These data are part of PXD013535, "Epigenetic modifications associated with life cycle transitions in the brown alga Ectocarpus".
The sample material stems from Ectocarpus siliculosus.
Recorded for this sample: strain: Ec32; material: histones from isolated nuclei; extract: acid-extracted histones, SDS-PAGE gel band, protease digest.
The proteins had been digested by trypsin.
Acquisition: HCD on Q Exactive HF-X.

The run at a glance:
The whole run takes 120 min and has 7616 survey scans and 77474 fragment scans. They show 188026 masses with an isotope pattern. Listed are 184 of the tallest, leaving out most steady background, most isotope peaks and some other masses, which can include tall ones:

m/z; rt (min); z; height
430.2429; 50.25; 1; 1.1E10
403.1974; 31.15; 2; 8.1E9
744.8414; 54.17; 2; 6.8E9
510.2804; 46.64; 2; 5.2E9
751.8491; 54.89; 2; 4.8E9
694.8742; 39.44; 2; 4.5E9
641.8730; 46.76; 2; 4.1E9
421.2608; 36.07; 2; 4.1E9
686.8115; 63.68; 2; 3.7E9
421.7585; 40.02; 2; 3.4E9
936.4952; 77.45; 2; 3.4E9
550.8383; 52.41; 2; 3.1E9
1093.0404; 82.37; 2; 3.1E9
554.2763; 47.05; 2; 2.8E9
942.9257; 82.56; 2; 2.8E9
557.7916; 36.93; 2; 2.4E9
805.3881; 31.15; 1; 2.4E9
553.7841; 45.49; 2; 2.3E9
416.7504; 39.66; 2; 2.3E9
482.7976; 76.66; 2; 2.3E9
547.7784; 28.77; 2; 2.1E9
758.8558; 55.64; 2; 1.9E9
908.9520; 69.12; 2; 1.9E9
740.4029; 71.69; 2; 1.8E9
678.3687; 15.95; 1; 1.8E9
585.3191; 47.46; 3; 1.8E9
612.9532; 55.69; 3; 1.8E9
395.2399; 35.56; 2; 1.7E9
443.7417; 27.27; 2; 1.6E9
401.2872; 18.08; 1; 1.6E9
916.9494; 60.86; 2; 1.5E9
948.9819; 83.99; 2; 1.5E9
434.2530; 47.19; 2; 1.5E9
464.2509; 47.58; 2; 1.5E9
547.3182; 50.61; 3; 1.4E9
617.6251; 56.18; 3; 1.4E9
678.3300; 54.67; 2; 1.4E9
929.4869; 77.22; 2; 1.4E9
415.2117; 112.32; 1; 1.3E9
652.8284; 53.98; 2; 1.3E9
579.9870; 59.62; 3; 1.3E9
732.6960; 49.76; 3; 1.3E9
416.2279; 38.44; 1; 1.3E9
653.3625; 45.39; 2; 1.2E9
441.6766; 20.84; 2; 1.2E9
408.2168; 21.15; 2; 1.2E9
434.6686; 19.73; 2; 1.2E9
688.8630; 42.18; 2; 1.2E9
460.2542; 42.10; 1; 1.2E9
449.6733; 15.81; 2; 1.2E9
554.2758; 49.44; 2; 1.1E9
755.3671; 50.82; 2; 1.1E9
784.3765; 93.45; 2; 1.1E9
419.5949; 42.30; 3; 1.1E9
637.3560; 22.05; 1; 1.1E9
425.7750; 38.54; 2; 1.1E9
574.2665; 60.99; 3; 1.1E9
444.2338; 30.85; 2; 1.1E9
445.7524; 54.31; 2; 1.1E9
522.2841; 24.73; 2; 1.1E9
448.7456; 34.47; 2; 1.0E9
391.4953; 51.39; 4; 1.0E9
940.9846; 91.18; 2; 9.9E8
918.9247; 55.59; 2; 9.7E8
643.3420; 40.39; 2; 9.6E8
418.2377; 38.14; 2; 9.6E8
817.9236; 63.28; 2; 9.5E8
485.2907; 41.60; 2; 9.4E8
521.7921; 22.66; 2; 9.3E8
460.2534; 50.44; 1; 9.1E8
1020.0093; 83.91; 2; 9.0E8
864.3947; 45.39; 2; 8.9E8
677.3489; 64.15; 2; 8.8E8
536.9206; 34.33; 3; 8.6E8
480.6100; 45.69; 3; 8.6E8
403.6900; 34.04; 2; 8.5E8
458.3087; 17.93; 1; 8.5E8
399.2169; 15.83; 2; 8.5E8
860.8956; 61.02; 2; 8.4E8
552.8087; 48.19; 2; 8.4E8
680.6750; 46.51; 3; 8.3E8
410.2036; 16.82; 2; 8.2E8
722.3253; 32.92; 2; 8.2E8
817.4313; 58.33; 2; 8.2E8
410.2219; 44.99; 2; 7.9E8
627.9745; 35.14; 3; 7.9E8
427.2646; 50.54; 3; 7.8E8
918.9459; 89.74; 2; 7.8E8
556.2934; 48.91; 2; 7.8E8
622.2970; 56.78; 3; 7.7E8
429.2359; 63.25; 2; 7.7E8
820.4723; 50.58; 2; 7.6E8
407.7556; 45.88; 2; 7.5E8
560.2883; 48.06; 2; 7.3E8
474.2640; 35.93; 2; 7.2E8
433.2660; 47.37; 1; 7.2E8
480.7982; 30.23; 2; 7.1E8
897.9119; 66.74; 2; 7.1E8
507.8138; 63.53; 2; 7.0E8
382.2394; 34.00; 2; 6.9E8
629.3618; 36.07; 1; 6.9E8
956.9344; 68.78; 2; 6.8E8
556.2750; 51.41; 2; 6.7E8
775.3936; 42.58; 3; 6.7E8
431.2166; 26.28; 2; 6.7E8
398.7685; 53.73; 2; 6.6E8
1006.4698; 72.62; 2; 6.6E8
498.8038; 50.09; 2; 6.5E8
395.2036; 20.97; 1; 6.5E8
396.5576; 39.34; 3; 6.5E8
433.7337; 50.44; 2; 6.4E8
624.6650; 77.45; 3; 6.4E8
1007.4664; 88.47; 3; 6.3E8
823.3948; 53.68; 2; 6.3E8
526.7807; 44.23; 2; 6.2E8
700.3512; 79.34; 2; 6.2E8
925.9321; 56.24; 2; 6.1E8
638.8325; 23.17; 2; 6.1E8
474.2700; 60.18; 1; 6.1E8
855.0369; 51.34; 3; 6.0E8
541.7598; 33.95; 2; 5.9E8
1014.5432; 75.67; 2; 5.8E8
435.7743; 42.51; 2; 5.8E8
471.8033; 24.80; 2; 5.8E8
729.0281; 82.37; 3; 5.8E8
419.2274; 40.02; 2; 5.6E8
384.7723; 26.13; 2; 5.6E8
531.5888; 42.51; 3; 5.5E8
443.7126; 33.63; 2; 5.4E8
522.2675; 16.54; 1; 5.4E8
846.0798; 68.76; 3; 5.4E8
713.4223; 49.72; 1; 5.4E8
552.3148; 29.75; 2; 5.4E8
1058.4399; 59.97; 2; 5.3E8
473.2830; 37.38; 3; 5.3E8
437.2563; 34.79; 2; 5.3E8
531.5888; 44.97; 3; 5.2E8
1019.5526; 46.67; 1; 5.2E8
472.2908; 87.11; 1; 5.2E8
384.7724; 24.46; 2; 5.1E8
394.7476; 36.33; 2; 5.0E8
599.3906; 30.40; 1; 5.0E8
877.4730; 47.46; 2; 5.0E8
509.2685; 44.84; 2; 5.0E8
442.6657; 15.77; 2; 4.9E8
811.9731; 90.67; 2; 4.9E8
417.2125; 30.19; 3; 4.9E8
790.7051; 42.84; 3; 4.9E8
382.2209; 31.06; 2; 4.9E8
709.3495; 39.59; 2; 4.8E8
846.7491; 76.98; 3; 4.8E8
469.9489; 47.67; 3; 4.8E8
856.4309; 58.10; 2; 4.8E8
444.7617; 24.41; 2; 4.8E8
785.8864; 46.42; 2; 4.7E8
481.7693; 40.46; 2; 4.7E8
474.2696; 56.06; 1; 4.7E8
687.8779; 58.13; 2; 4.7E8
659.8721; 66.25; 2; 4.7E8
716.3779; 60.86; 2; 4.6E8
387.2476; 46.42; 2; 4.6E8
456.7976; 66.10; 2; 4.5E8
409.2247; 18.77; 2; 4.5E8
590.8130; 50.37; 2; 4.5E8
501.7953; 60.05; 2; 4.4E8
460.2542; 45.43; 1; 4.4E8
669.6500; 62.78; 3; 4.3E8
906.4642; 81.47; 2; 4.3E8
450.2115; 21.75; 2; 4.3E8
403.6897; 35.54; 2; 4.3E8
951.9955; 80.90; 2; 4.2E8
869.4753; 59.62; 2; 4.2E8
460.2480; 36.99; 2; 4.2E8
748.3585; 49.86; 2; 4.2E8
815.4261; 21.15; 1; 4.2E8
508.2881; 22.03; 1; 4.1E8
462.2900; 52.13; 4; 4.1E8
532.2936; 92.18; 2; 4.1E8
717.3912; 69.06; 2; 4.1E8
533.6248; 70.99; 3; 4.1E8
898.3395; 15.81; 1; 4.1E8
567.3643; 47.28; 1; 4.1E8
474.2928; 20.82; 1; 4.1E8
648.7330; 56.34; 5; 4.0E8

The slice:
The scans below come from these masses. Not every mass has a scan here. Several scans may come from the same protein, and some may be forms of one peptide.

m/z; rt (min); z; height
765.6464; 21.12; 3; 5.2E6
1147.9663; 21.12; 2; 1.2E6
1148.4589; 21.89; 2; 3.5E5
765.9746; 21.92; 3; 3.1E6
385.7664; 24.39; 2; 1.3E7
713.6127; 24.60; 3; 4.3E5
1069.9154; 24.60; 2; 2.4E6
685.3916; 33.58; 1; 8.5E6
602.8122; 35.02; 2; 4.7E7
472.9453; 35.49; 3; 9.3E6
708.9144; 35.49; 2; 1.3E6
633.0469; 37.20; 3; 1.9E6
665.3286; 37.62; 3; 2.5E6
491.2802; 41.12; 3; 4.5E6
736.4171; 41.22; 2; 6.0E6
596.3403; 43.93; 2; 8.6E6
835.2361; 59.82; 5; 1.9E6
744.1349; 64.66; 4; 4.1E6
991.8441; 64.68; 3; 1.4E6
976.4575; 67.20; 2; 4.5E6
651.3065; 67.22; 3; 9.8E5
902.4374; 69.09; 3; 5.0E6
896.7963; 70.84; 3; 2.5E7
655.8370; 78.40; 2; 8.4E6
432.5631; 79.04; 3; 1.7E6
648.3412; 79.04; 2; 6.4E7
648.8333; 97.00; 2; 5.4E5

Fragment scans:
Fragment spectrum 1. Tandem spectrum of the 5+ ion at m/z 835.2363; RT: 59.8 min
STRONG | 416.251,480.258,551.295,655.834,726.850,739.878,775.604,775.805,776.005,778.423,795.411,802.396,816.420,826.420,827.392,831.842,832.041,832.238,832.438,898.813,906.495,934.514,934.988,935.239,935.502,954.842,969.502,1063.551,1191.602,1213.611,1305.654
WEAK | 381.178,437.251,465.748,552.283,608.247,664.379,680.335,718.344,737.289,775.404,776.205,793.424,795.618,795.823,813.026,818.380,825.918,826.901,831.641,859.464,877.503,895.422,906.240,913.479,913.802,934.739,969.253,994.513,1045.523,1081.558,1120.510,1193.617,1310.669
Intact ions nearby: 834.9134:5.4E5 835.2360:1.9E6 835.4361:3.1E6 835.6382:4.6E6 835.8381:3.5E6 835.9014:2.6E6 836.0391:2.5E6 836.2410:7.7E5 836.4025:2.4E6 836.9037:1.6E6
Fragment assignments: 655.834 [y13++], 954.842 [b27+++], 802.396 [y8], 1213.611 [y12], 832.041 [parent-NH3^5 isotope], 898.813 [b25+++], 416.251 [y4], 906.495 [b9], 831.842 [parent-NH3^5], 832.238 [parent-NH3^5 2nd isotope], 832.438 [parent-NH3^5 3rd isotope], 739.878 [y15++], 816.420 [y24+++], 793.424 [b8], 775.404 [b8-H2O], 1193.617 [b12], 552.283 [b5], 1045.523 [y10], 831.641 [parent-H2O^5], 913.479 [y26+++], 437.251 [b4], 1310.669 [y13], 680.335 [b7], 381.178 [int. PPAD], 465.748 [y9++], 1081.558 [b31+++]
Candidates, best first: {"LSVHDGAILTGELQYKPSLRDETAVPAPPADKGEAEPATK": "probable"}
Further peaks fit a co-eluting peptide: AFM[Oxidation]NQEGVNLAGTFR, 2+, precursor 835.90. Ions: 480.258 [y4], 551.295 [y5], 608.247 [b5], 664.379 [y6], 737.289 [b6], 778.423 [y7], 934.514 [y9], 1063.551 [y10], 1120.510 [b10], 1305.654 [y12]

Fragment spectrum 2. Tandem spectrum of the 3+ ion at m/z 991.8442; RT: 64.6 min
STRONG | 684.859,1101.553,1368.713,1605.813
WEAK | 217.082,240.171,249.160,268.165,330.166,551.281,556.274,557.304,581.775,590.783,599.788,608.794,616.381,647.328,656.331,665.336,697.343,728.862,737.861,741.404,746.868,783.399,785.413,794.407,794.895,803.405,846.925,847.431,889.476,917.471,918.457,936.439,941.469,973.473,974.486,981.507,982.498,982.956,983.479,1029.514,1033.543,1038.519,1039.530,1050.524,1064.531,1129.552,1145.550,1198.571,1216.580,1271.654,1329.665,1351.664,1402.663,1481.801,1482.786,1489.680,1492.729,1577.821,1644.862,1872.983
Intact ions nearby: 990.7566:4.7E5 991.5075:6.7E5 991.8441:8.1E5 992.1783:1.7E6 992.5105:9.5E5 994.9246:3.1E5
Fragment assignments: 1368.713 [y13], 684.859 [y13++], 1101.553 [y10], 1605.813 [b15], 1492.729 [b14], 656.331 [b13-H2O++], 551.281 [y10++], 1329.665 [b13], 557.304 [b5], 599.788 [b12-H2O++], 746.868 [b14++], 1577.821 [a15], 737.861 [b14-H2O++], 616.381 [y5], 1198.571 [b12-H2O], 889.476 [y8], 1216.580 [b12], 1271.654 [y12], 268.165 [int. IPG], 608.794 [b12++], 1481.801 [y14], 741.404 [y14++], 803.405 [b15++], 665.336 [b13++], 1644.862 [y15], 556.274 [b11-H2O++], 941.469 [b9], 785.413 [y7-NH3], 783.399 [b7], 794.407 [b15-H2O++], 1129.552 [b11], 1872.983 [b18], 794.895 [b15-NH3++]
Candidates, best first: {"ERATVPEGTSTSIYIPGLPDSADKEAIR": "probable"}

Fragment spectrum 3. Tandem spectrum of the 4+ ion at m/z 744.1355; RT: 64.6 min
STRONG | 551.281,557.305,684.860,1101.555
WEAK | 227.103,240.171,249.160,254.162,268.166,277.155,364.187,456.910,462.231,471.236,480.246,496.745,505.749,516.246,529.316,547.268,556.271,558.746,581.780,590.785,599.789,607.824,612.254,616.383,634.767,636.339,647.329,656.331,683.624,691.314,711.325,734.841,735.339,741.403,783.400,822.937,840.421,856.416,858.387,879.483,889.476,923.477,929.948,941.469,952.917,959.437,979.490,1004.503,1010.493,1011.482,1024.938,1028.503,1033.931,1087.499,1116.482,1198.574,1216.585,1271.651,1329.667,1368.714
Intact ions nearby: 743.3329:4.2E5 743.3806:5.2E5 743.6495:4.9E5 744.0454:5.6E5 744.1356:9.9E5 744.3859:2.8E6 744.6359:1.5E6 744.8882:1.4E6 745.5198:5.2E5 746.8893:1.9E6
The same neutral mass as scan 2, at another charge and at about the same time. The peaks in common include that scan's y5, y8, y10, y10++, y12, y13, y13++ and y14++.
Fragment assignments: 684.860 [y13++], 1101.555 [y10], 557.305 [b5], 551.281 [y10++], 1368.714 [y13], 741.403 [y14++], 268.166 [int. IPG], 783.400 [b7], 1198.574 [b12-H2O], 840.421 [b8], 822.937 [y15++], 941.469 [b9], 249.160 [int. IY-CO], 889.476 [y8], 456.910 [y13+++], 277.155 [int. IY], 599.789 [b12-H2O++], 616.383 [y5], 364.187 [int. SIY], 505.749 [b10-H2O++], 656.331 [b13-H2O++], 1216.585 [b12], 607.824 [y11++], 1329.667 [b13], 1010.493 [b10-H2O], 636.339 [y12++], 227.103 [int. PE], 1028.503 [b10], 471.236 [b9++], 1004.503 [y9], 1271.651 [y12], 462.231 [b9-H2O++], 879.483 [y16++], 480.246 [int. PGLPD], 1011.482 [b10-NH3], 556.271 [b11-H2O++]
Candidates, best first: {"ERATVPEGTSTSIYIPGLPDSADKEAIR": "secure"}

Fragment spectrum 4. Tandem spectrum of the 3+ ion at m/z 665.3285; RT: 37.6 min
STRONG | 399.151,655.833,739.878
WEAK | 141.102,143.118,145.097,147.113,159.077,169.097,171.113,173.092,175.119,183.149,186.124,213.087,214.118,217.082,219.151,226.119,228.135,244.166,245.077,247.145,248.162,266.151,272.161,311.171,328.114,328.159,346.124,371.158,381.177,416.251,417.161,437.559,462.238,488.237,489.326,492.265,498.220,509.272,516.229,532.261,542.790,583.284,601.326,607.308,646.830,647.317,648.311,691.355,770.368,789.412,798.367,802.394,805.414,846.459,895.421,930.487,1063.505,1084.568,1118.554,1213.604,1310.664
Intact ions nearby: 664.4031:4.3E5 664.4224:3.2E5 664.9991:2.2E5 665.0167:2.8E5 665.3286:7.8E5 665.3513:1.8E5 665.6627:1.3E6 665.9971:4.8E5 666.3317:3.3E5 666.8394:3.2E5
Relative to scan 1, the neutral mass is about 2178.18 Da lighter. Recurring here: scan 1's y4, y8, y12, y13, y13++ and y15++.
Fragment assignments: 655.833 [y13++], 739.878 [y15++], 399.151 [b4-H2O], 328.114 [b3-H2O], 417.161 [b4], 245.077 [b2], 346.124 [b3], 416.251 [y4], 169.097 [int. PA], 1213.604 [y12], 217.082 [a2], 147.113 [y1], 186.124 [int. KG], 607.308 [y12++], 691.355 [y14++], 789.412 [y16++], 173.092 [int. TA], 516.229 [b5], 248.162 [y2], 647.317 [y13-NH3++], 141.102 [int. PA-CO], 646.830 [y13-H2O++], 802.394 [y8], 1310.664 [y13], 930.487 [y9], 498.220 [b5-H2O], 509.272 [int. PPADK], 143.118 [int. AV-CO], 381.177 [int. PPAD], 488.237 [a5], 145.097 [int. TA-CO], 266.151 [int. PAP], 171.113 [int. AV], 272.161 [int. TAV]
Candidates, best first: {"DETAVPAPPADKGEAEPATK": "secure"}

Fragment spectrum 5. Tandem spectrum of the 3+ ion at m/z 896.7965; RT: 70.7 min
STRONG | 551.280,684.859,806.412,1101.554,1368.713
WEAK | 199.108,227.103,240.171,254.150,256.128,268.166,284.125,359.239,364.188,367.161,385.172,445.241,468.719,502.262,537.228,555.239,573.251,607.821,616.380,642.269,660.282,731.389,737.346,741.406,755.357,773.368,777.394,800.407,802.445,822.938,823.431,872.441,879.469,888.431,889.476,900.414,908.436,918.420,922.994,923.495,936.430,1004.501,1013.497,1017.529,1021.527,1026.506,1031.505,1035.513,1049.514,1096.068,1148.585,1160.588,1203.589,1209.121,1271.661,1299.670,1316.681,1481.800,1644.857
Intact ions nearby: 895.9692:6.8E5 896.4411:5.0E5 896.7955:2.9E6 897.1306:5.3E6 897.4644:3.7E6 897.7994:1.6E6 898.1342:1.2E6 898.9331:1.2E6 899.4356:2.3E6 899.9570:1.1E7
Compared with scan 2, the neutral mass is about 285.14 Da lighter. The peaks in common include scan 2's y10, y10++, y12, y13, y13++, y14, y14++ and y15.
Fragment assignments: 1368.713 [y13], 684.859 [y13++], 1101.554 [y10], 551.280 [y10++], 806.412 [y23+++], 254.150 [b3-H2O], 1209.121 [y23++], 268.166 [int. IPG], 889.476 [y8], 227.103 [int. PE], 616.380 [y5], 741.406 [y14++], 1271.661 [y12], 1096.068 [y21++], 1644.857 [y15], 385.172 [int. PEGT], 1481.800 [y14], 199.108 [int. PE-CO], 284.125 [int. PEG], 445.241 [y8++], 1004.501 [y9], 923.495 [y17++ isotope], 1160.588 [y22++], 822.938 [y15++], 359.239 [y3], 364.188 [int. SIY], 879.469 [y16++], 607.821 [y11++], 573.251 [int. PEGTST], 922.994 [y17++], 1026.506 [b11-H2O], 802.445 [y7], 872.441 [y8-NH3]
Candidates, best first: {"ATVPEGTSTSIYIPGLPDSADKEAIR": "secure"}

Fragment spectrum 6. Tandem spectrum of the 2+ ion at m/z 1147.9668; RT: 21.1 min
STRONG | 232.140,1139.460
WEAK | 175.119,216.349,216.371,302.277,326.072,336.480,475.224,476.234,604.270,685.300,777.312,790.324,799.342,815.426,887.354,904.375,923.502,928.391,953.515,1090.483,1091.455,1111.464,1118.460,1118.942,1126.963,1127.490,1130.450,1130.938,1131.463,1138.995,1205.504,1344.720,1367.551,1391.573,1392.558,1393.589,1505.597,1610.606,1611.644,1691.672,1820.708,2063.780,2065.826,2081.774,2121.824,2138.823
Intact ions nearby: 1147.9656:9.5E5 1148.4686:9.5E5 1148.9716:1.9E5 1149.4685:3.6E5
Fragment assignments: 1139.460 [parent-NH3++], 232.140 [y2], 475.224 [y5], 685.300 [b9], 928.391 [b12], 604.270 [y6], 1820.708 [b21], 1610.606 [y17], 2063.780 [b24], 904.375 [y9], 1691.672 [b20], 1391.573 [b17], 1367.551 [y14], 1131.463 [b14-NH3], 1091.455 [b13], 175.119 [y1], 1130.450 [b14-H2O], 2121.824 [y25-NH3], 2138.823 [y25], 1205.504 [b15], 1505.597 [b18], 2081.774 [y24], 887.354 [y9-NH3], 790.324 [y8], 777.312 [y16++], 799.342 [b11]
Candidates, best first: {"RGGGGGGGEGGEYGGGENGEEGGEGR": "secure"}

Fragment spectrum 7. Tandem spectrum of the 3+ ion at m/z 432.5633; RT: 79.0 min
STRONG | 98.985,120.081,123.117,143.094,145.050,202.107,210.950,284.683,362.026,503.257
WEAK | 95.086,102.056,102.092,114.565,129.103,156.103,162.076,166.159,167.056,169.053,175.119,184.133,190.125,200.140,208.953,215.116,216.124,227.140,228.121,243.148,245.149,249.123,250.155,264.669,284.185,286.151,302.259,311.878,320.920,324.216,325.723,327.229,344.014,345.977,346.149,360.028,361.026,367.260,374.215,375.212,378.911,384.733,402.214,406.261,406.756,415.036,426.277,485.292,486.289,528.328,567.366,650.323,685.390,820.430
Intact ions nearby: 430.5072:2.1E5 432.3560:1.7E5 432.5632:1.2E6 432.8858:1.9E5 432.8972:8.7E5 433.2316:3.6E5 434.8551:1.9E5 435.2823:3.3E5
Fragment assignments: 120.081 [Imm-F], 503.257 [y4], 374.215 [y3], 650.323 [y5], 200.140 [a2], 175.119 [y1], 102.056 [Imm-E], 820.430 [y7], 286.151 [y2-NH3]
Candidates, best first: {"NLFTGLFEAQR": "secure"}

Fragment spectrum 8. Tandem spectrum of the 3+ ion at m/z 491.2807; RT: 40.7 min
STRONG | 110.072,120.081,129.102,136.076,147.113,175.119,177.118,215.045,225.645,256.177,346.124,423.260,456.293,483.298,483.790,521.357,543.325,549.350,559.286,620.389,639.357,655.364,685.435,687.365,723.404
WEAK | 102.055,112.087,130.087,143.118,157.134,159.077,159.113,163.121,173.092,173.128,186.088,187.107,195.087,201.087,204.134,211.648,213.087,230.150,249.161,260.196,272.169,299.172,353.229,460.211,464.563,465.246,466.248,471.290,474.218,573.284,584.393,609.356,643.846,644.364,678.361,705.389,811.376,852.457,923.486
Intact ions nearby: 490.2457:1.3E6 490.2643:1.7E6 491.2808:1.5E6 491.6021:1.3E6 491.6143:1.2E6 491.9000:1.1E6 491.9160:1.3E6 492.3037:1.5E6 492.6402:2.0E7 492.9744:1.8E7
Fragment assignments: 129.102 [y1-H2O], 120.081 [b2-NH3++], 177.118 [b3++], 136.076 [Imm-Y], 256.177 [b2], 549.350 [b5], 147.113 [y1], 620.389 [b6], 723.404 [y6], 225.645 [b4++], 521.357 [a5], 423.260 [y3], 130.087 [y1-NH3], 102.055 [Imm-E], 353.229 [b3], 923.486 [y8], 260.196 [y2], 705.389 [y6-H2O], 609.356 [y5], 112.087 [Imm-R-NH3]
Candidates, best first: {"RVPPVAENSVYIK": "secure"}
Further peaks fit a co-eluting peptide: RSDTVVSC[Carbamidomethyl]VGGFGK, 3+, precursor 490.25. Ions: 204.134 [y2], 460.211 [b4], 465.246 [y5], 559.286 [b5], 811.376 [y8]

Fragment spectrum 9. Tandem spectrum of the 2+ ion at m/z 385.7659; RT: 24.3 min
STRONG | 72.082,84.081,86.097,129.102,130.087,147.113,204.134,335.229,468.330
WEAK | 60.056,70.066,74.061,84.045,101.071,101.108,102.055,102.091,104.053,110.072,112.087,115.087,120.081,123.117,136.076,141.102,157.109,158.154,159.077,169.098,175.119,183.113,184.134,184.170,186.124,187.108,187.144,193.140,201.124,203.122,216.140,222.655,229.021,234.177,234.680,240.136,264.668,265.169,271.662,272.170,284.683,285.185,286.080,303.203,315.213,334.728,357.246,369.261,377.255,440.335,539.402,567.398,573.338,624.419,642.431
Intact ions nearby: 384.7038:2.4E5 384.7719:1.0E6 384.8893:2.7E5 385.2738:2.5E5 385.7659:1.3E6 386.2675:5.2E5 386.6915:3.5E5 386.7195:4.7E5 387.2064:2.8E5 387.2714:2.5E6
Fragment assignments: 129.102 [y1-H2O], 72.082 [Imm-V], 204.134 [y2], 147.113 [y1], 84.081 [Imm-K-NH3], 468.330 [b4], 130.087 [y1-NH3], 86.097 [Imm-L/I], 567.398 [b5], 186.124 [y2-H2O], 539.402 [a5], 624.419 [b6], 440.335 [a4], 303.203 [y3], 369.261 [b3], 187.108 [y2-NH3], 112.087 [Imm-R-NH3], 101.108 [Imm-K], 377.255 [parent-NH3++]
Candidates, best first: {"RVLVVGK": "probable"}

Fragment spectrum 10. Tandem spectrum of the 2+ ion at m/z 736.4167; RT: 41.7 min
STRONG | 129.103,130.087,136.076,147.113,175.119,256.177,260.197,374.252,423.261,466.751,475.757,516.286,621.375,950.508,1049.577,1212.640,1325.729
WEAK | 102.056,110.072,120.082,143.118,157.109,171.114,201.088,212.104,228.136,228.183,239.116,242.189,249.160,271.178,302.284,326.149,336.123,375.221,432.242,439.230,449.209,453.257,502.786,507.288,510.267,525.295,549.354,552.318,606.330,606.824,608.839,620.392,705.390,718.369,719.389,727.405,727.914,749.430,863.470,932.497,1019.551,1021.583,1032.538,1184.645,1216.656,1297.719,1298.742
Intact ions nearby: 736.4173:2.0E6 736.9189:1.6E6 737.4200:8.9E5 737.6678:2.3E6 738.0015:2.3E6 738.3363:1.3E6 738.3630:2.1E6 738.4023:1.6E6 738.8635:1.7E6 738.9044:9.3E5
Same neutral mass as scan 8, in a different charge state. Recurring here: that scan's b2, b5, b6, y1, y2 and y3.
Fragment assignments: 136.076 [Imm-Y], 147.113 [y1], 1212.640 [b11], 1049.577 [b10], 129.103 [y1-H2O], 260.197 [y2], 423.261 [y3], 466.751 [b9-H2O++], 475.757 [b9++], 516.286 [b10-H2O++], 1325.729 [b12], 130.087 [y1-NH3], 256.177 [b2], 950.508 [b9], 1021.583 [a10], 727.914 [parent-NH3++], 1184.645 [a11], 932.497 [b9-H2O], 606.824 [b11++], 1216.656 [y11], 1297.719 [y12-H2O], 749.430 [b7], 620.392 [b6], 549.354 [b5], 432.242 [b8++], 228.183 [a2], 525.295 [b10++], 201.088 [int. AE], 608.839 [y11++], 242.189 [y2-H2O], 727.405 [parent-H2O++], 863.470 [b8], 102.056 [Imm-E], 705.390 [y6-H2O], 171.114 [int. VA], 1032.538 [b10-NH3], 375.221 [b7++], 143.118 [int. VA-CO]
Candidates, best first: {"RVPPVAENSVYIK": "secure"}

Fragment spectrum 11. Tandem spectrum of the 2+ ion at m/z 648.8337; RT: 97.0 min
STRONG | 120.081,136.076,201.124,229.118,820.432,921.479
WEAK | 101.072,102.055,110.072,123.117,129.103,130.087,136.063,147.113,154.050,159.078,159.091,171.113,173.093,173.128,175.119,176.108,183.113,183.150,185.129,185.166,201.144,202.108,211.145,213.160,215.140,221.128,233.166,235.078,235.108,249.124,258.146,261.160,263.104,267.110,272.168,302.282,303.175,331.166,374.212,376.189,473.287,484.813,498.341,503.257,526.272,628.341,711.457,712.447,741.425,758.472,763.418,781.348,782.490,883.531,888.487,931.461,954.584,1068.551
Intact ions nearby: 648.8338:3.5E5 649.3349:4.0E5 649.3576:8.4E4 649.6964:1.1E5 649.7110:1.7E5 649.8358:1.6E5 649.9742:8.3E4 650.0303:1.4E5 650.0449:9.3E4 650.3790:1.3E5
Compared with scan 7, this peptide measures about 0.98 Da heavier. Shared peaks include scan 7's y1, y3, y4 and y7.
Fragment assignments: 120.081 [Imm-F], 820.432 [y7], 201.124 [a2], 921.479 [y8], 229.118 [b2], 175.119 [y1], 1068.551 [y9], 374.212 [y3], 503.257 [y4], 221.128 [int. FT-CO], 249.124 [int. FT], 763.418 [y6], 233.166 [int. LF-CO], 102.055 [Imm-E], 261.160 [int. LF], 376.189 [b3], 526.272 [y9-NH3++], 303.175 [y2], 159.078 [int. TG], 101.072 [Imm-Q], 171.113 [int. GL]
Candidates, best first: {"N[Deamidated]LFTGLFEAQR": "secure"}

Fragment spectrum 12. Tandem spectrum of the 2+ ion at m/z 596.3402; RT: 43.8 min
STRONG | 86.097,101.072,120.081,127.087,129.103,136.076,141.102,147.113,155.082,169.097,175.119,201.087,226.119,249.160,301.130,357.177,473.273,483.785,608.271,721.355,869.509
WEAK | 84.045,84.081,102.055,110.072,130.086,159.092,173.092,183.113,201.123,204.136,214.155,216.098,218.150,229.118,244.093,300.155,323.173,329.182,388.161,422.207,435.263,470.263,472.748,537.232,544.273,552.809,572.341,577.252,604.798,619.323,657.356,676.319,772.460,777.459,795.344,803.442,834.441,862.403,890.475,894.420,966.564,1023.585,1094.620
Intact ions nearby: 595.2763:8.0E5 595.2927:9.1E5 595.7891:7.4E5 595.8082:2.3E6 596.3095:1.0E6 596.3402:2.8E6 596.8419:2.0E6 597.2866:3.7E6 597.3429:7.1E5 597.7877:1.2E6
Fragment assignments: 86.097 [Imm-L/I], 483.785 [y10++], 473.273 [y5], 869.509 [y9], 141.102 [a2], 129.103 [y1-H2O], 169.097 [b2], 226.119 [b3], 147.113 [y1], 1023.585 [y11], 84.081 [Imm-K-NH3], 130.086 [y1-NH3], 572.341 [y6], 435.263 [y9++], 772.460 [y8], 1094.620 [y12], 966.564 [y10], 323.173 [b4]
Candidates, best first: {"PAGPPSIVPAGTK": "secure"}

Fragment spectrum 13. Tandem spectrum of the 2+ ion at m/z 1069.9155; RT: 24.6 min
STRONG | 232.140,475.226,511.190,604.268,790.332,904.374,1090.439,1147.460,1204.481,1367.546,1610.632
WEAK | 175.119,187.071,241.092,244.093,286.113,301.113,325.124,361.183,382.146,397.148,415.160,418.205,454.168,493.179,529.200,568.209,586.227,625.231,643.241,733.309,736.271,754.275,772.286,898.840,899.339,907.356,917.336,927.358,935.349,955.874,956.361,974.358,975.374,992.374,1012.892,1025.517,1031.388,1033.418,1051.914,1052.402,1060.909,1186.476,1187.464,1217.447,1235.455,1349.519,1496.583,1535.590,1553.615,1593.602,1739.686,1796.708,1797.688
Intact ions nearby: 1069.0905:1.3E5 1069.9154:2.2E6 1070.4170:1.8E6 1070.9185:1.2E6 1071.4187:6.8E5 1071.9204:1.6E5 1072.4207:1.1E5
Relative to scan 6, the neutral mass is about 156.10 Da lighter. Shared peaks include that scan's y1, y2, y5, y6, y8, y9, y14 and y17. Moved by the same mass: scan 6's b9 to 529.200 (b8 here), b11 to 643.241 (b10 here), b12 to 772.286 (b11 here), b13 to 935.349 (b12 here), b17 to 1235.455 (b16 here).
Fragment assignments: 1204.481 [y13], 1367.546 [y14], 1610.632 [y17], 475.226 [y5], 1147.460 [y12], 790.332 [y8], 604.268 [y6], 511.190 [b8-H2O], 904.374 [y9], 232.140 [y2], 1090.439 [y11], 754.275 [b11-H2O], 1060.909 [parent-H2O++], 1553.615 [y16], 917.336 [b12-H2O], 382.146 [b7-H2O], 772.286 [b11], 935.349 [b12], 1496.583 [y15], 568.209 [b9-H2O], 529.200 [b8], 418.205 [y4], 625.231 [b10-H2O], 1033.418 [y10], 175.119 [y1], 361.183 [y3], 1739.686 [y18], 733.309 [y7], 974.358 [b13-H2O], 1187.464 [y13-NH3], 992.374 [b13], 586.227 [b9], 325.124 [b6-H2O], 1235.455 [b16], 1796.708 [y19], 1593.602 [y17-NH3], 1012.892 [y23++], 286.113 [b5], 1186.476 [y13-H2O], 927.358 [y20++], 244.093 [int. EN], 187.071 [int. GE], 1217.447 [b16-H2O], 1031.388 [b14-H2O], 955.874 [y21++], 301.113 [int. GEN], 643.241 [b10], 975.374 [y22-H2O++], 907.356 [a12]
Candidates, best first: {"GGGGGGGEGGEYGGGENGEEGGEGR": "secure"}

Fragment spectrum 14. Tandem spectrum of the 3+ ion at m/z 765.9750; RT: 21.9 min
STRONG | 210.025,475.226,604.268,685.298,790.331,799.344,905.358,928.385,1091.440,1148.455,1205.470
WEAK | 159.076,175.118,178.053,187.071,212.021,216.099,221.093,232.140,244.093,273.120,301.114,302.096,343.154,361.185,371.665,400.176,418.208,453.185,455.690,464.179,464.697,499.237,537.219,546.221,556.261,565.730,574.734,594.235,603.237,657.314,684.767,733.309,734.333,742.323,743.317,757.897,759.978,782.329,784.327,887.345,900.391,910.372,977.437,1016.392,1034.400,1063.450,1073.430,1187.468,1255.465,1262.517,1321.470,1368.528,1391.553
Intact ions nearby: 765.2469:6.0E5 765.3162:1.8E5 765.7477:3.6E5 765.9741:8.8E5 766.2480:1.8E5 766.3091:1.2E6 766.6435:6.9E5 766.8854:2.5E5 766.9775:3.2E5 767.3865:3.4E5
Relative to scan 6, this peptide measures about 0.98 Da heavier. Shared peaks include scan 6's b12, b13, b17, y1, y2, y5, y6 and y8. Shifted by that mass: that scan's y9 to 905.358, y14 to 1368.528.
Fragment assignments: 928.385 [b12], 905.358 [y9], 1091.440 [b13], 1148.455 [parent++], 475.226 [y5], 790.331 [y8], 685.298 [b9], 799.344 [b11], 604.268 [y6], 187.071 [int. GE], 232.140 [y2], 742.323 [b10], 733.309 [y7], 244.093 [int. GGE], 900.391 [a12], 1034.400 [y10], 1368.528 [y14], 464.697 [b12++], 556.261 [b8], 301.114 [int. GGGE], 159.076 [int. GE-CO], 1391.553 [b17], 574.734 [b14++], 371.665 [b10++], 684.767 [y14++], 499.237 [b7], 603.237 [y13++], 1262.517 [b16], 400.176 [b11++], 418.208 [y4], 1187.468 [b15-H2O], 455.690 [b12-H2O++], 887.345 [y9-H2O], 1063.450 [a13], 565.730 [b14-H2O++], 910.372 [b12-H2O], 343.154 [b9++], 537.219 [b13-H2O++], 546.221 [b13++], 302.096 [int. GEN[Deamidated]], 175.118 [y1], 453.185 [y9++], 1016.392 [y10-H2O], 759.978 [parent-H2O+++], 361.185 [y3], 1073.430 [b13-H2O], 221.093 [int. YG]
Candidates, best first: {"RGGGGGGGEGGEYGGGEN[Deamidated]GEEGGEGR": "secure"}

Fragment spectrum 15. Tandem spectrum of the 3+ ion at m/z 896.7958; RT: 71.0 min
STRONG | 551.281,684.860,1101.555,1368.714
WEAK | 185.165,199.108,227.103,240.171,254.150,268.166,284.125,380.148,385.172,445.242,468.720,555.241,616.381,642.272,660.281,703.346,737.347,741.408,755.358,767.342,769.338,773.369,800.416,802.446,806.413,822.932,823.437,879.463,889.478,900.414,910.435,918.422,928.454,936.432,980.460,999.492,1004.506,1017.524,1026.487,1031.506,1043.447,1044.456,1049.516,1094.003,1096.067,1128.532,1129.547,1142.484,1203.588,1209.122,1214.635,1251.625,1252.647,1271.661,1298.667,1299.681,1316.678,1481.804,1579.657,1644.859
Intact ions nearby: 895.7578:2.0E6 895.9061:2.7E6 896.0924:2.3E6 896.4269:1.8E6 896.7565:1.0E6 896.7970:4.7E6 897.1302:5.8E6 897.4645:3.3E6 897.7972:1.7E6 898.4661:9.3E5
The same precursor as scan 5 and at about the same time. The peaks in common include that scan's y14, y14++, y15, y15++, y16++, y21++, y23++ and y23+++.
Fragment assignments: 1368.714 [y13], 684.860 [y13++], 1101.555 [y10], 551.281 [y10++], 806.413 [y23+++], 254.150 [b3-H2O], 1209.122 [y23++], 227.103 [int. PE], 616.381 [y5], 268.166 [int. IPG], 889.478 [y8], 1644.859 [y15], 1271.661 [y12], 741.408 [y14++], 1096.067 [y21++], 385.172 [int. PEGT], 284.125 [int. PEG], 1481.804 [y14], 823.437 [y15++ isotope], 199.108 [int. PE-CO], 445.242 [y8++], 802.446 [y7], 822.932 [y15++], 879.463 [y16++], 1004.506 [y9], 1214.635 [y11]
Candidates, best first: {"ATVPEGTSTSIYIPGLPDSADKEAIR": "secure"}
Further peaks fit a co-eluting peptide: AYHEQLSVAEITNSVFEPAGM[Oxidation]M[Oxidation]TK, 3+, precursor 895.76. Ions: 767.342 [y7], 928.454 [b8], 999.492 [b9], 1128.532 [b10]

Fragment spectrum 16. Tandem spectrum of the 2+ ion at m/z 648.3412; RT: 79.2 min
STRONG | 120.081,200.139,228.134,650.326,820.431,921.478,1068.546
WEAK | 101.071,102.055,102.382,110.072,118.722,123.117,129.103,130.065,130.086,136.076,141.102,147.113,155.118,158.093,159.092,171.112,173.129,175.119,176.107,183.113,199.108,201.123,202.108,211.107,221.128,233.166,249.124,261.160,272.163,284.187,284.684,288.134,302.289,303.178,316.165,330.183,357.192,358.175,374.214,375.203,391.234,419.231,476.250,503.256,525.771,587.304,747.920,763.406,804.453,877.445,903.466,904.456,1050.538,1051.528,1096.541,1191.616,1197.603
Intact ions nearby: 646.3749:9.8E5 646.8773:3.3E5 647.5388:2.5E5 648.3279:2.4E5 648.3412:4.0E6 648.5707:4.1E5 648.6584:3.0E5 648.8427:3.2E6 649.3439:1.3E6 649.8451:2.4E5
Same neutral mass as scan 7, in a different charge state and at about the same time. Recurring here: scan 7's y1, y3, y4, y5 and y7.
Fragment assignments: 200.139 [a2], 921.478 [y8], 1068.546 [y9], 120.081 [Imm-F], 228.134 [b2], 820.431 [y7], 650.326 [y5], 375.203 [b3], 175.119 [y1], 374.214 [y3], 503.256 [y4], 763.406 [y6], 249.124 [int. FT], 221.128 [int. FT-CO], 357.192 [b3-H2O], 1050.538 [y9-H2O], 358.175 [b3-NH3], 102.055 [Imm-E], 171.112 [int. GL], 525.771 [y9-H2O++], 1051.528 [y9-NH3], 233.166 [int. LF-CO], 261.160 [int. LF], 303.178 [y2], 272.163 [int. TGL], 904.456 [b8-H2O], 101.071 [Imm-Q], 476.250 [b4], 211.107 [b2-NH3], 903.466 [y8-H2O], 158.093 [y1-NH3], 419.231 [int. LFTG]
Candidates, best first: {"NLFTGLFEAQR": "secure"}

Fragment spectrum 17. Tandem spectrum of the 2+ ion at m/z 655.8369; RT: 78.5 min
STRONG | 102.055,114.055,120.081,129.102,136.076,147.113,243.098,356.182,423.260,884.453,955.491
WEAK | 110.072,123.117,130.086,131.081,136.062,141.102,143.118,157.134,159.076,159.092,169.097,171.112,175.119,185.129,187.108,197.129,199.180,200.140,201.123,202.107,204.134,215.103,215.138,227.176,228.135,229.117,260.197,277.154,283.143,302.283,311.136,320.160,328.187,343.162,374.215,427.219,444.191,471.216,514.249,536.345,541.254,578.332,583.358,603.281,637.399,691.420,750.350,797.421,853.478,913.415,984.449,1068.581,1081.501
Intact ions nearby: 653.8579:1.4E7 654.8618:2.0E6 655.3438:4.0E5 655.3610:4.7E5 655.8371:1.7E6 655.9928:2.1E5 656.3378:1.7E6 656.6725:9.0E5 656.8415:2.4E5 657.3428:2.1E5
Fragment assignments: 243.098 [b2], 356.182 [b3], 102.055 [Imm-E], 136.076 [Imm-Y], 114.055 [b1], 147.113 [y1], 884.453 [y7], 955.491 [y8], 423.260 [y3], 129.102 [y1-H2O], 328.187 [a3], 427.219 [b4], 130.086 [y1-NH3], 260.197 [y2], 215.138 [int. TI], 797.421 [y6], 157.134 [int. LA-CO], 215.103 [a2], 159.076 [int. AS], 514.249 [b5], 197.129 [int. TI-H2O], 185.129 [int. LA], 131.081 [int. AS-CO], 536.345 [y4], 1068.581 [y9], 277.154 [int. IY]
Candidates, best first: {"[Acetyl]-AELASC[Carbamidomethyl]TIYIK": "secure"}

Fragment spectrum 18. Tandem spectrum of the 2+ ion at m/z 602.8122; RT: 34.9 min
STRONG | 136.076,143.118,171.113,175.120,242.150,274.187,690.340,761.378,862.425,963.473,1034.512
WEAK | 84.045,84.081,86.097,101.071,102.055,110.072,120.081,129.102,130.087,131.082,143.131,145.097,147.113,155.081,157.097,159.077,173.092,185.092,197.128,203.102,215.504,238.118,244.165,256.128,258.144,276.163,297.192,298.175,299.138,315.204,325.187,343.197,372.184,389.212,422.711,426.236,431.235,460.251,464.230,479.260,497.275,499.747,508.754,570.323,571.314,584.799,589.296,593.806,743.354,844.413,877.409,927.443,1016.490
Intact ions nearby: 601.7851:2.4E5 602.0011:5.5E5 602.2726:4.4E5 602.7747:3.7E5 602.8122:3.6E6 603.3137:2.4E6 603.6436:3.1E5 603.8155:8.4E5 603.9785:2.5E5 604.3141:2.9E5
Fragment assignments: 143.118 [a2], 274.187 [y2], 171.113 [b2], 761.378 [y7], 862.425 [y8], 690.340 [y6], 963.473 [y9], 1034.512 [y10], 242.150 [b3], 175.120 [y1], 86.097 [Imm-L/I], 173.092 [int. AT], 460.251 [y4], 589.296 [y5], 343.197 [b4], 145.097 [int. AT-CO], 422.711 [y8-H2O++], 185.092 [int. TT-H2O], 426.236 [b5-H2O], 508.754 [y10-H2O++], 325.187 [b4-H2O], 593.806 [parent-H2O++], 203.102 [int. TT], 155.081 [int. AT-H2O], 844.413 [y8-H2O], 102.055 [Imm-E], 84.045 [Imm-E-H2O], 315.204 [a4], 389.212 [y3], 372.184 [y3-NH3], 497.275 [b6-H2O]
Candidates, best first: {"GIATTATEADVR": "secure"}

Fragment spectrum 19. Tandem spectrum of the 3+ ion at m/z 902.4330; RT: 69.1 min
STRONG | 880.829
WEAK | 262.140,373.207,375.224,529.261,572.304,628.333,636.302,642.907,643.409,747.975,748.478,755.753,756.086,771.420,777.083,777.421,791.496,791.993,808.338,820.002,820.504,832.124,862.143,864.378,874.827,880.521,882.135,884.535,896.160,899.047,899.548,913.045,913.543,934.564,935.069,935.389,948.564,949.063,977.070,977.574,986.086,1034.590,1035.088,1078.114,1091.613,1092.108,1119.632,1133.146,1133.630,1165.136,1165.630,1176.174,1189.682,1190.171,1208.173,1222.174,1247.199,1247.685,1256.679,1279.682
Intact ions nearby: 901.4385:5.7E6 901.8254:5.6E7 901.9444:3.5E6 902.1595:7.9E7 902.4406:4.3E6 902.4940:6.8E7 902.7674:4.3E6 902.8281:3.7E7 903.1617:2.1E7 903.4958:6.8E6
Fragment assignments: none
Candidates, best first: unassigned

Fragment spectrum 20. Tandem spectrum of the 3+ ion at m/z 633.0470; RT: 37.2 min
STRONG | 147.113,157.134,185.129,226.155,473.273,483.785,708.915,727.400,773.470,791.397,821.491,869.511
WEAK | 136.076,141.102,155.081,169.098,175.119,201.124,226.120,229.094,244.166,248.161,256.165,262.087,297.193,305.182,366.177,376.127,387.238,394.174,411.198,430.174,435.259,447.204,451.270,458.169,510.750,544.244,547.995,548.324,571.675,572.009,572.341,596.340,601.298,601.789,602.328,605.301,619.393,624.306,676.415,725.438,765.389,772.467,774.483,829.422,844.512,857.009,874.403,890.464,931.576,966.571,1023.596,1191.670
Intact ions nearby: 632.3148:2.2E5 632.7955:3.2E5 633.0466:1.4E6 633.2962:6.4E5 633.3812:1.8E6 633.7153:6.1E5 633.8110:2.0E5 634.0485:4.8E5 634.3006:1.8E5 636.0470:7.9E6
Against scan 12, the neutral mass is about 705.45 Da heavier. Recurring here: scan 12's y1, y5, y6, y9, y9++, y10 and y10++. Moved by the same mass: that scan's b3 to 931.576 (b10 here).
Fragment assignments: 185.129 [b2], 226.155 [int. PK], 157.134 [a2], 473.273 [y5], 869.511 [y9], 483.785 [y10++], 821.491 [y17++], 708.915 [y15++], 147.113 [y1], 548.324 [int. PKPAGP], 596.340 [y13++], 256.165 [b3], 1191.670 [y13], 857.009 [y18++], 572.341 [y6], 547.995 [y17+++], 248.161 [y2], 572.009 [y18+++ isotope], 931.576 [b10], 169.098 [int. AP], 966.571 [y10], 435.259 [y9++], 141.102 [int. AP-CO], 155.081 [int. GP], 571.675 [y18+++], 451.270 [int. PKPAG], 226.120 [int. PAG], 201.124 [int. SI], 305.182 [y3], 619.393 [int. PKPKPA], 297.193 [int. APK]
Candidates, best first: {"ALAPKPKPAGPPSIVPAGTK": "secure"}

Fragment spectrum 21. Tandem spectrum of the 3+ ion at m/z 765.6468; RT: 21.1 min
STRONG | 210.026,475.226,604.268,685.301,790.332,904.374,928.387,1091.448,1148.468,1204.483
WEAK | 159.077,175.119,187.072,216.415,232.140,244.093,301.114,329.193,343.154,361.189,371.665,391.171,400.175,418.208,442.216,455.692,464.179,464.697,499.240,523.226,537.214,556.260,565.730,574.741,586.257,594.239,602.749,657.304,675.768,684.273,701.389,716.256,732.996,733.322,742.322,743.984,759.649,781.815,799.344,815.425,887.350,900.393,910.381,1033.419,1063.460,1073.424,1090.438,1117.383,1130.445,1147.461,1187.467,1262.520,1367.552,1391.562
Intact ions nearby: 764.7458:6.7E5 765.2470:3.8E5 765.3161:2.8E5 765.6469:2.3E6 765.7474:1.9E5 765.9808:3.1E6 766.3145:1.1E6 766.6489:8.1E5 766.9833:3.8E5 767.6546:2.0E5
The same neutral mass as scan 6, at another charge and at about the same time. Recurring here: scan 6's b17, y1, y2, y5, y6, y8, y9 and y14.
Fragment assignments: 928.387 [b12], 1204.483 [y13], 475.226 [y5], 790.332 [y8], 1091.448 [b13], 904.374 [y9], 604.268 [y6], 685.301 [b9], 1148.468 [b14], 799.344 [b11], 232.140 [y2], 1147.461 [y12], 187.072 [int. GE], 1090.438 [y11], 742.322 [b10], 900.393 [a12], 244.093 [int. EN], 1367.552 [y14], 301.114 [int. GEN], 556.260 [b8], 371.665 [b10++], 684.273 [y14++], 175.119 [y1], 418.208 [y4], 1033.419 [y10], 1063.460 [a13], 464.697 [b12++], 1391.562 [b17], 159.077 [int. GE-CO], 887.350 [y9-NH3], 499.240 [b7], 565.730 [b14-H2O++], 400.175 [b11++], 781.815 [b19++], 343.154 [b9++], 586.257 [y6-H2O], 910.381 [b12-H2O], 1262.520 [b16], 574.741 [b14++], 602.749 [y13++], 442.216 [b6], 657.304 [a9], 455.692 [b12-H2O++], 675.768 [y14-NH3++], 759.649 [parent-H2O+++], 391.171 [b11-H2O++]
Candidates, best first: {"RGGGGGGGEGGEYGGGENGEEGGEGR": "secure"}

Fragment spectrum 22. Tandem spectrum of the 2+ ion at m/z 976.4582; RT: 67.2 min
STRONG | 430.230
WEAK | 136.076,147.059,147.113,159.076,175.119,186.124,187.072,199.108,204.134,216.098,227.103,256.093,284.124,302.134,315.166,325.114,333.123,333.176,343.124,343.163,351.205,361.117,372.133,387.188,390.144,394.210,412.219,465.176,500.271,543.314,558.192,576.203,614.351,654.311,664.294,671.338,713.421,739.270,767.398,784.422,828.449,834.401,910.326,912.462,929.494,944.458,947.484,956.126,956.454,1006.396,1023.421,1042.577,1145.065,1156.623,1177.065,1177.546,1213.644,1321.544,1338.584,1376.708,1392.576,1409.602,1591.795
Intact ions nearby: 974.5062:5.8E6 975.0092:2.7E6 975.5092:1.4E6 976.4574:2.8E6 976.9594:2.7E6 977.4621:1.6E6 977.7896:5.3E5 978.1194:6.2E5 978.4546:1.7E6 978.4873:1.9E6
Fragment assignments: 430.230 [y4], 204.134 [y2], 361.117 [b3], 543.314 [y5], 614.351 [y6], 1213.644 [y12], 929.494 [y9], 412.219 [y4-H2O], 1376.708 [y13], 1023.421 [b9], 227.103 [int. PE], 333.176 [y3], 739.270 [b6], 390.144 [int. C[Propionamide]SQ], 315.166 [y3-H2O], 187.072 [b2], 284.124 [int. PEG], 576.203 [b5], 186.124 [y2-H2O], 713.421 [y7], 199.108 [int. PE-CO], 828.449 [y8], 1006.396 [b9-NH3], 372.133 [int. C[Propionamide]SQ-H2O], 1042.577 [y10], 216.098 [int. SQ], 333.123 [a3], 1591.795 [y15], 1409.602 [b13], 147.113 [y1], 136.076 [Imm-Y], 159.076 [a2], 1156.623 [y11], 912.462 [y9-NH3], 1392.576 [b13-NH3], 1321.544 [b12-NH3], 387.188 [int. TDVA]
Candidates, best first: {"DAC[Propionamide]SQYGNITDVAIPEGK": "probable"}

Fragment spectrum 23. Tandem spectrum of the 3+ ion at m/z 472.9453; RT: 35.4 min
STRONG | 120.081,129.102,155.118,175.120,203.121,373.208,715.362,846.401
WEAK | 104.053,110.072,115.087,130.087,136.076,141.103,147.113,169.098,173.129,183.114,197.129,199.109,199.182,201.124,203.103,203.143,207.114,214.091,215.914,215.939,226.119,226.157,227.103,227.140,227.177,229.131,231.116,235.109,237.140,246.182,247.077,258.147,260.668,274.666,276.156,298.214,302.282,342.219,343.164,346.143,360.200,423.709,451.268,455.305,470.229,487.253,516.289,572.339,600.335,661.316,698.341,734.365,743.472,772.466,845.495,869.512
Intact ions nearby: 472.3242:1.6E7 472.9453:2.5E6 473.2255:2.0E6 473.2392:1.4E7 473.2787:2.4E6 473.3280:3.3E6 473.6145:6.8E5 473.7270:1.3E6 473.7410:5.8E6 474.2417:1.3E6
Compared with scan 12, this peptide measures about 225.15 Da heavier. The peaks in common include that scan's y1, y6, y8 and y9. Moved by the same mass: that scan's b3 to 451.268 (b5 here).
Fragment assignments: 129.102 [y1-H2O], 147.113 [y1], 130.087 [y1-NH3], 274.666 [b6++], 869.512 [y9], 237.140 [y5++], 226.157 [b2], 845.495 [b9], 572.339 [y6], 772.466 [y8], 451.268 [b5]
Candidates, best first: {"PKPAGPPSIVPAGTK": "probable"}

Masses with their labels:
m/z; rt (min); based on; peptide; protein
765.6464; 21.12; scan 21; RGGGGGGGEGGEYGGGENGEEGGEGR; Polyadenylate binding protein (D8LJ02)
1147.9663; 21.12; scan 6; RGGGGGGGEGGEYGGGENGEEGGEGR; Polyadenylate binding protein (D8LJ02)
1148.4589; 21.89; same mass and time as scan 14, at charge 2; RGGGGGGGEGGEYGGGEN[Deamidated]GEEGGEGR; Polyadenylate binding protein (D8LJ02)
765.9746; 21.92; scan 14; RGGGGGGGEGGEYGGGEN[Deamidated]GEEGGEGR; Polyadenylate binding protein (D8LJ02)
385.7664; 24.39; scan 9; RVLVVGK; Polymer-forming cytoskeletal protein (D7FXK1)
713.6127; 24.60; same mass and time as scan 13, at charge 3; GGGGGGGEGGEYGGGENGEEGGEGR; Polyadenylate binding protein (D8LJ02)
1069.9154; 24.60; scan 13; GGGGGGGEGGEYGGGENGEEGGEGR; Polyadenylate binding protein (D8LJ02)
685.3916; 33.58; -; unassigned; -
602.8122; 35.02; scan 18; GIATTATEADVR; Polyadenylate binding protein (D8LJ02)
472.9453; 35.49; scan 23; PKPAGPPSIVPAGTK; Polymer-forming cytoskeletal protein (D7FXK1)
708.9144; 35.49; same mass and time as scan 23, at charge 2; PKPAGPPSIVPAGTK; Polymer-forming cytoskeletal protein (D7FXK1)
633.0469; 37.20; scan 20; ALAPKPKPAGPPSIVPAGTK; Polymer-forming cytoskeletal protein (D7FXK1)
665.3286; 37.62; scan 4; DETAVPAPPADKGEAEPATK; Polymer-forming cytoskeletal protein (D7FXK1)
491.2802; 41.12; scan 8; RVPPVAENSVYIK; Polyadenylate binding protein (D8LJ02)
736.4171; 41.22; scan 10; RVPPVAENSVYIK; Polyadenylate binding protein (D8LJ02)
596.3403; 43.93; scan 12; PAGPPSIVPAGTK; Polymer-forming cytoskeletal protein (D7FXK1)
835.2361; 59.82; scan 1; LSVHDGAILTGELQYKPSLRDETAVPAPPADKGEAEPATK; Polymer-forming cytoskeletal protein (D7FXK1)
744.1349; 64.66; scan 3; ERATVPEGTSTSIYIPGLPDSADKEAIR; Polyadenylate binding protein (D8LJ02)
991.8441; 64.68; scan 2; ERATVPEGTSTSIYIPGLPDSADKEAIR; Polyadenylate binding protein (D8LJ02)
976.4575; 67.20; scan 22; DAC[Propionamide]SQYGNITDVAIPEGK; Polyadenylate binding protein (D8LJ02)
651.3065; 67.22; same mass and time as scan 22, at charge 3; DAC[Propionamide]SQYGNITDVAIPEGK; Polyadenylate binding protein (D8LJ02)
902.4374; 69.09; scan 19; unassigned; -
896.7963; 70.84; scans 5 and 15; ATVPEGTSTSIYIPGLPDSADKEAIR; Polyadenylate binding protein (D8LJ02)
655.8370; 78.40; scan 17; [Acetyl]-AELASC[Carbamidomethyl]TIYIK; Polyadenylate binding protein (D8LJ02)
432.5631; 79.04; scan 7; NLFTGLFEAQR; Polyadenylate binding protein (D8LJ02)
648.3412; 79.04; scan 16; NLFTGLFEAQR; Polyadenylate binding protein (D8LJ02)
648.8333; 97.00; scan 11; N[Deamidated]LFTGLFEAQR; Polyadenylate binding protein (D8LJ02)

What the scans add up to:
- Scans 1, 4, 9, 12, 20 and 23: 6 peptides of Polymer-forming cytoskeletal protein (Esi_0033_0062, D7FXK1). These scans cover residues 58-84 and 164-203 of its 241 residues.
- Scans 2, 3, 5, 6, 7, 8, 10, 11, 13, 14, 15, 16, 17, 18, 21 and 22: 9 peptides of Polyadenylate binding protein (Esi_0023_0153, D8LJ02). These scans cover residues 2-42, 84-122, 197-222 and 225-237 of its 344 residues.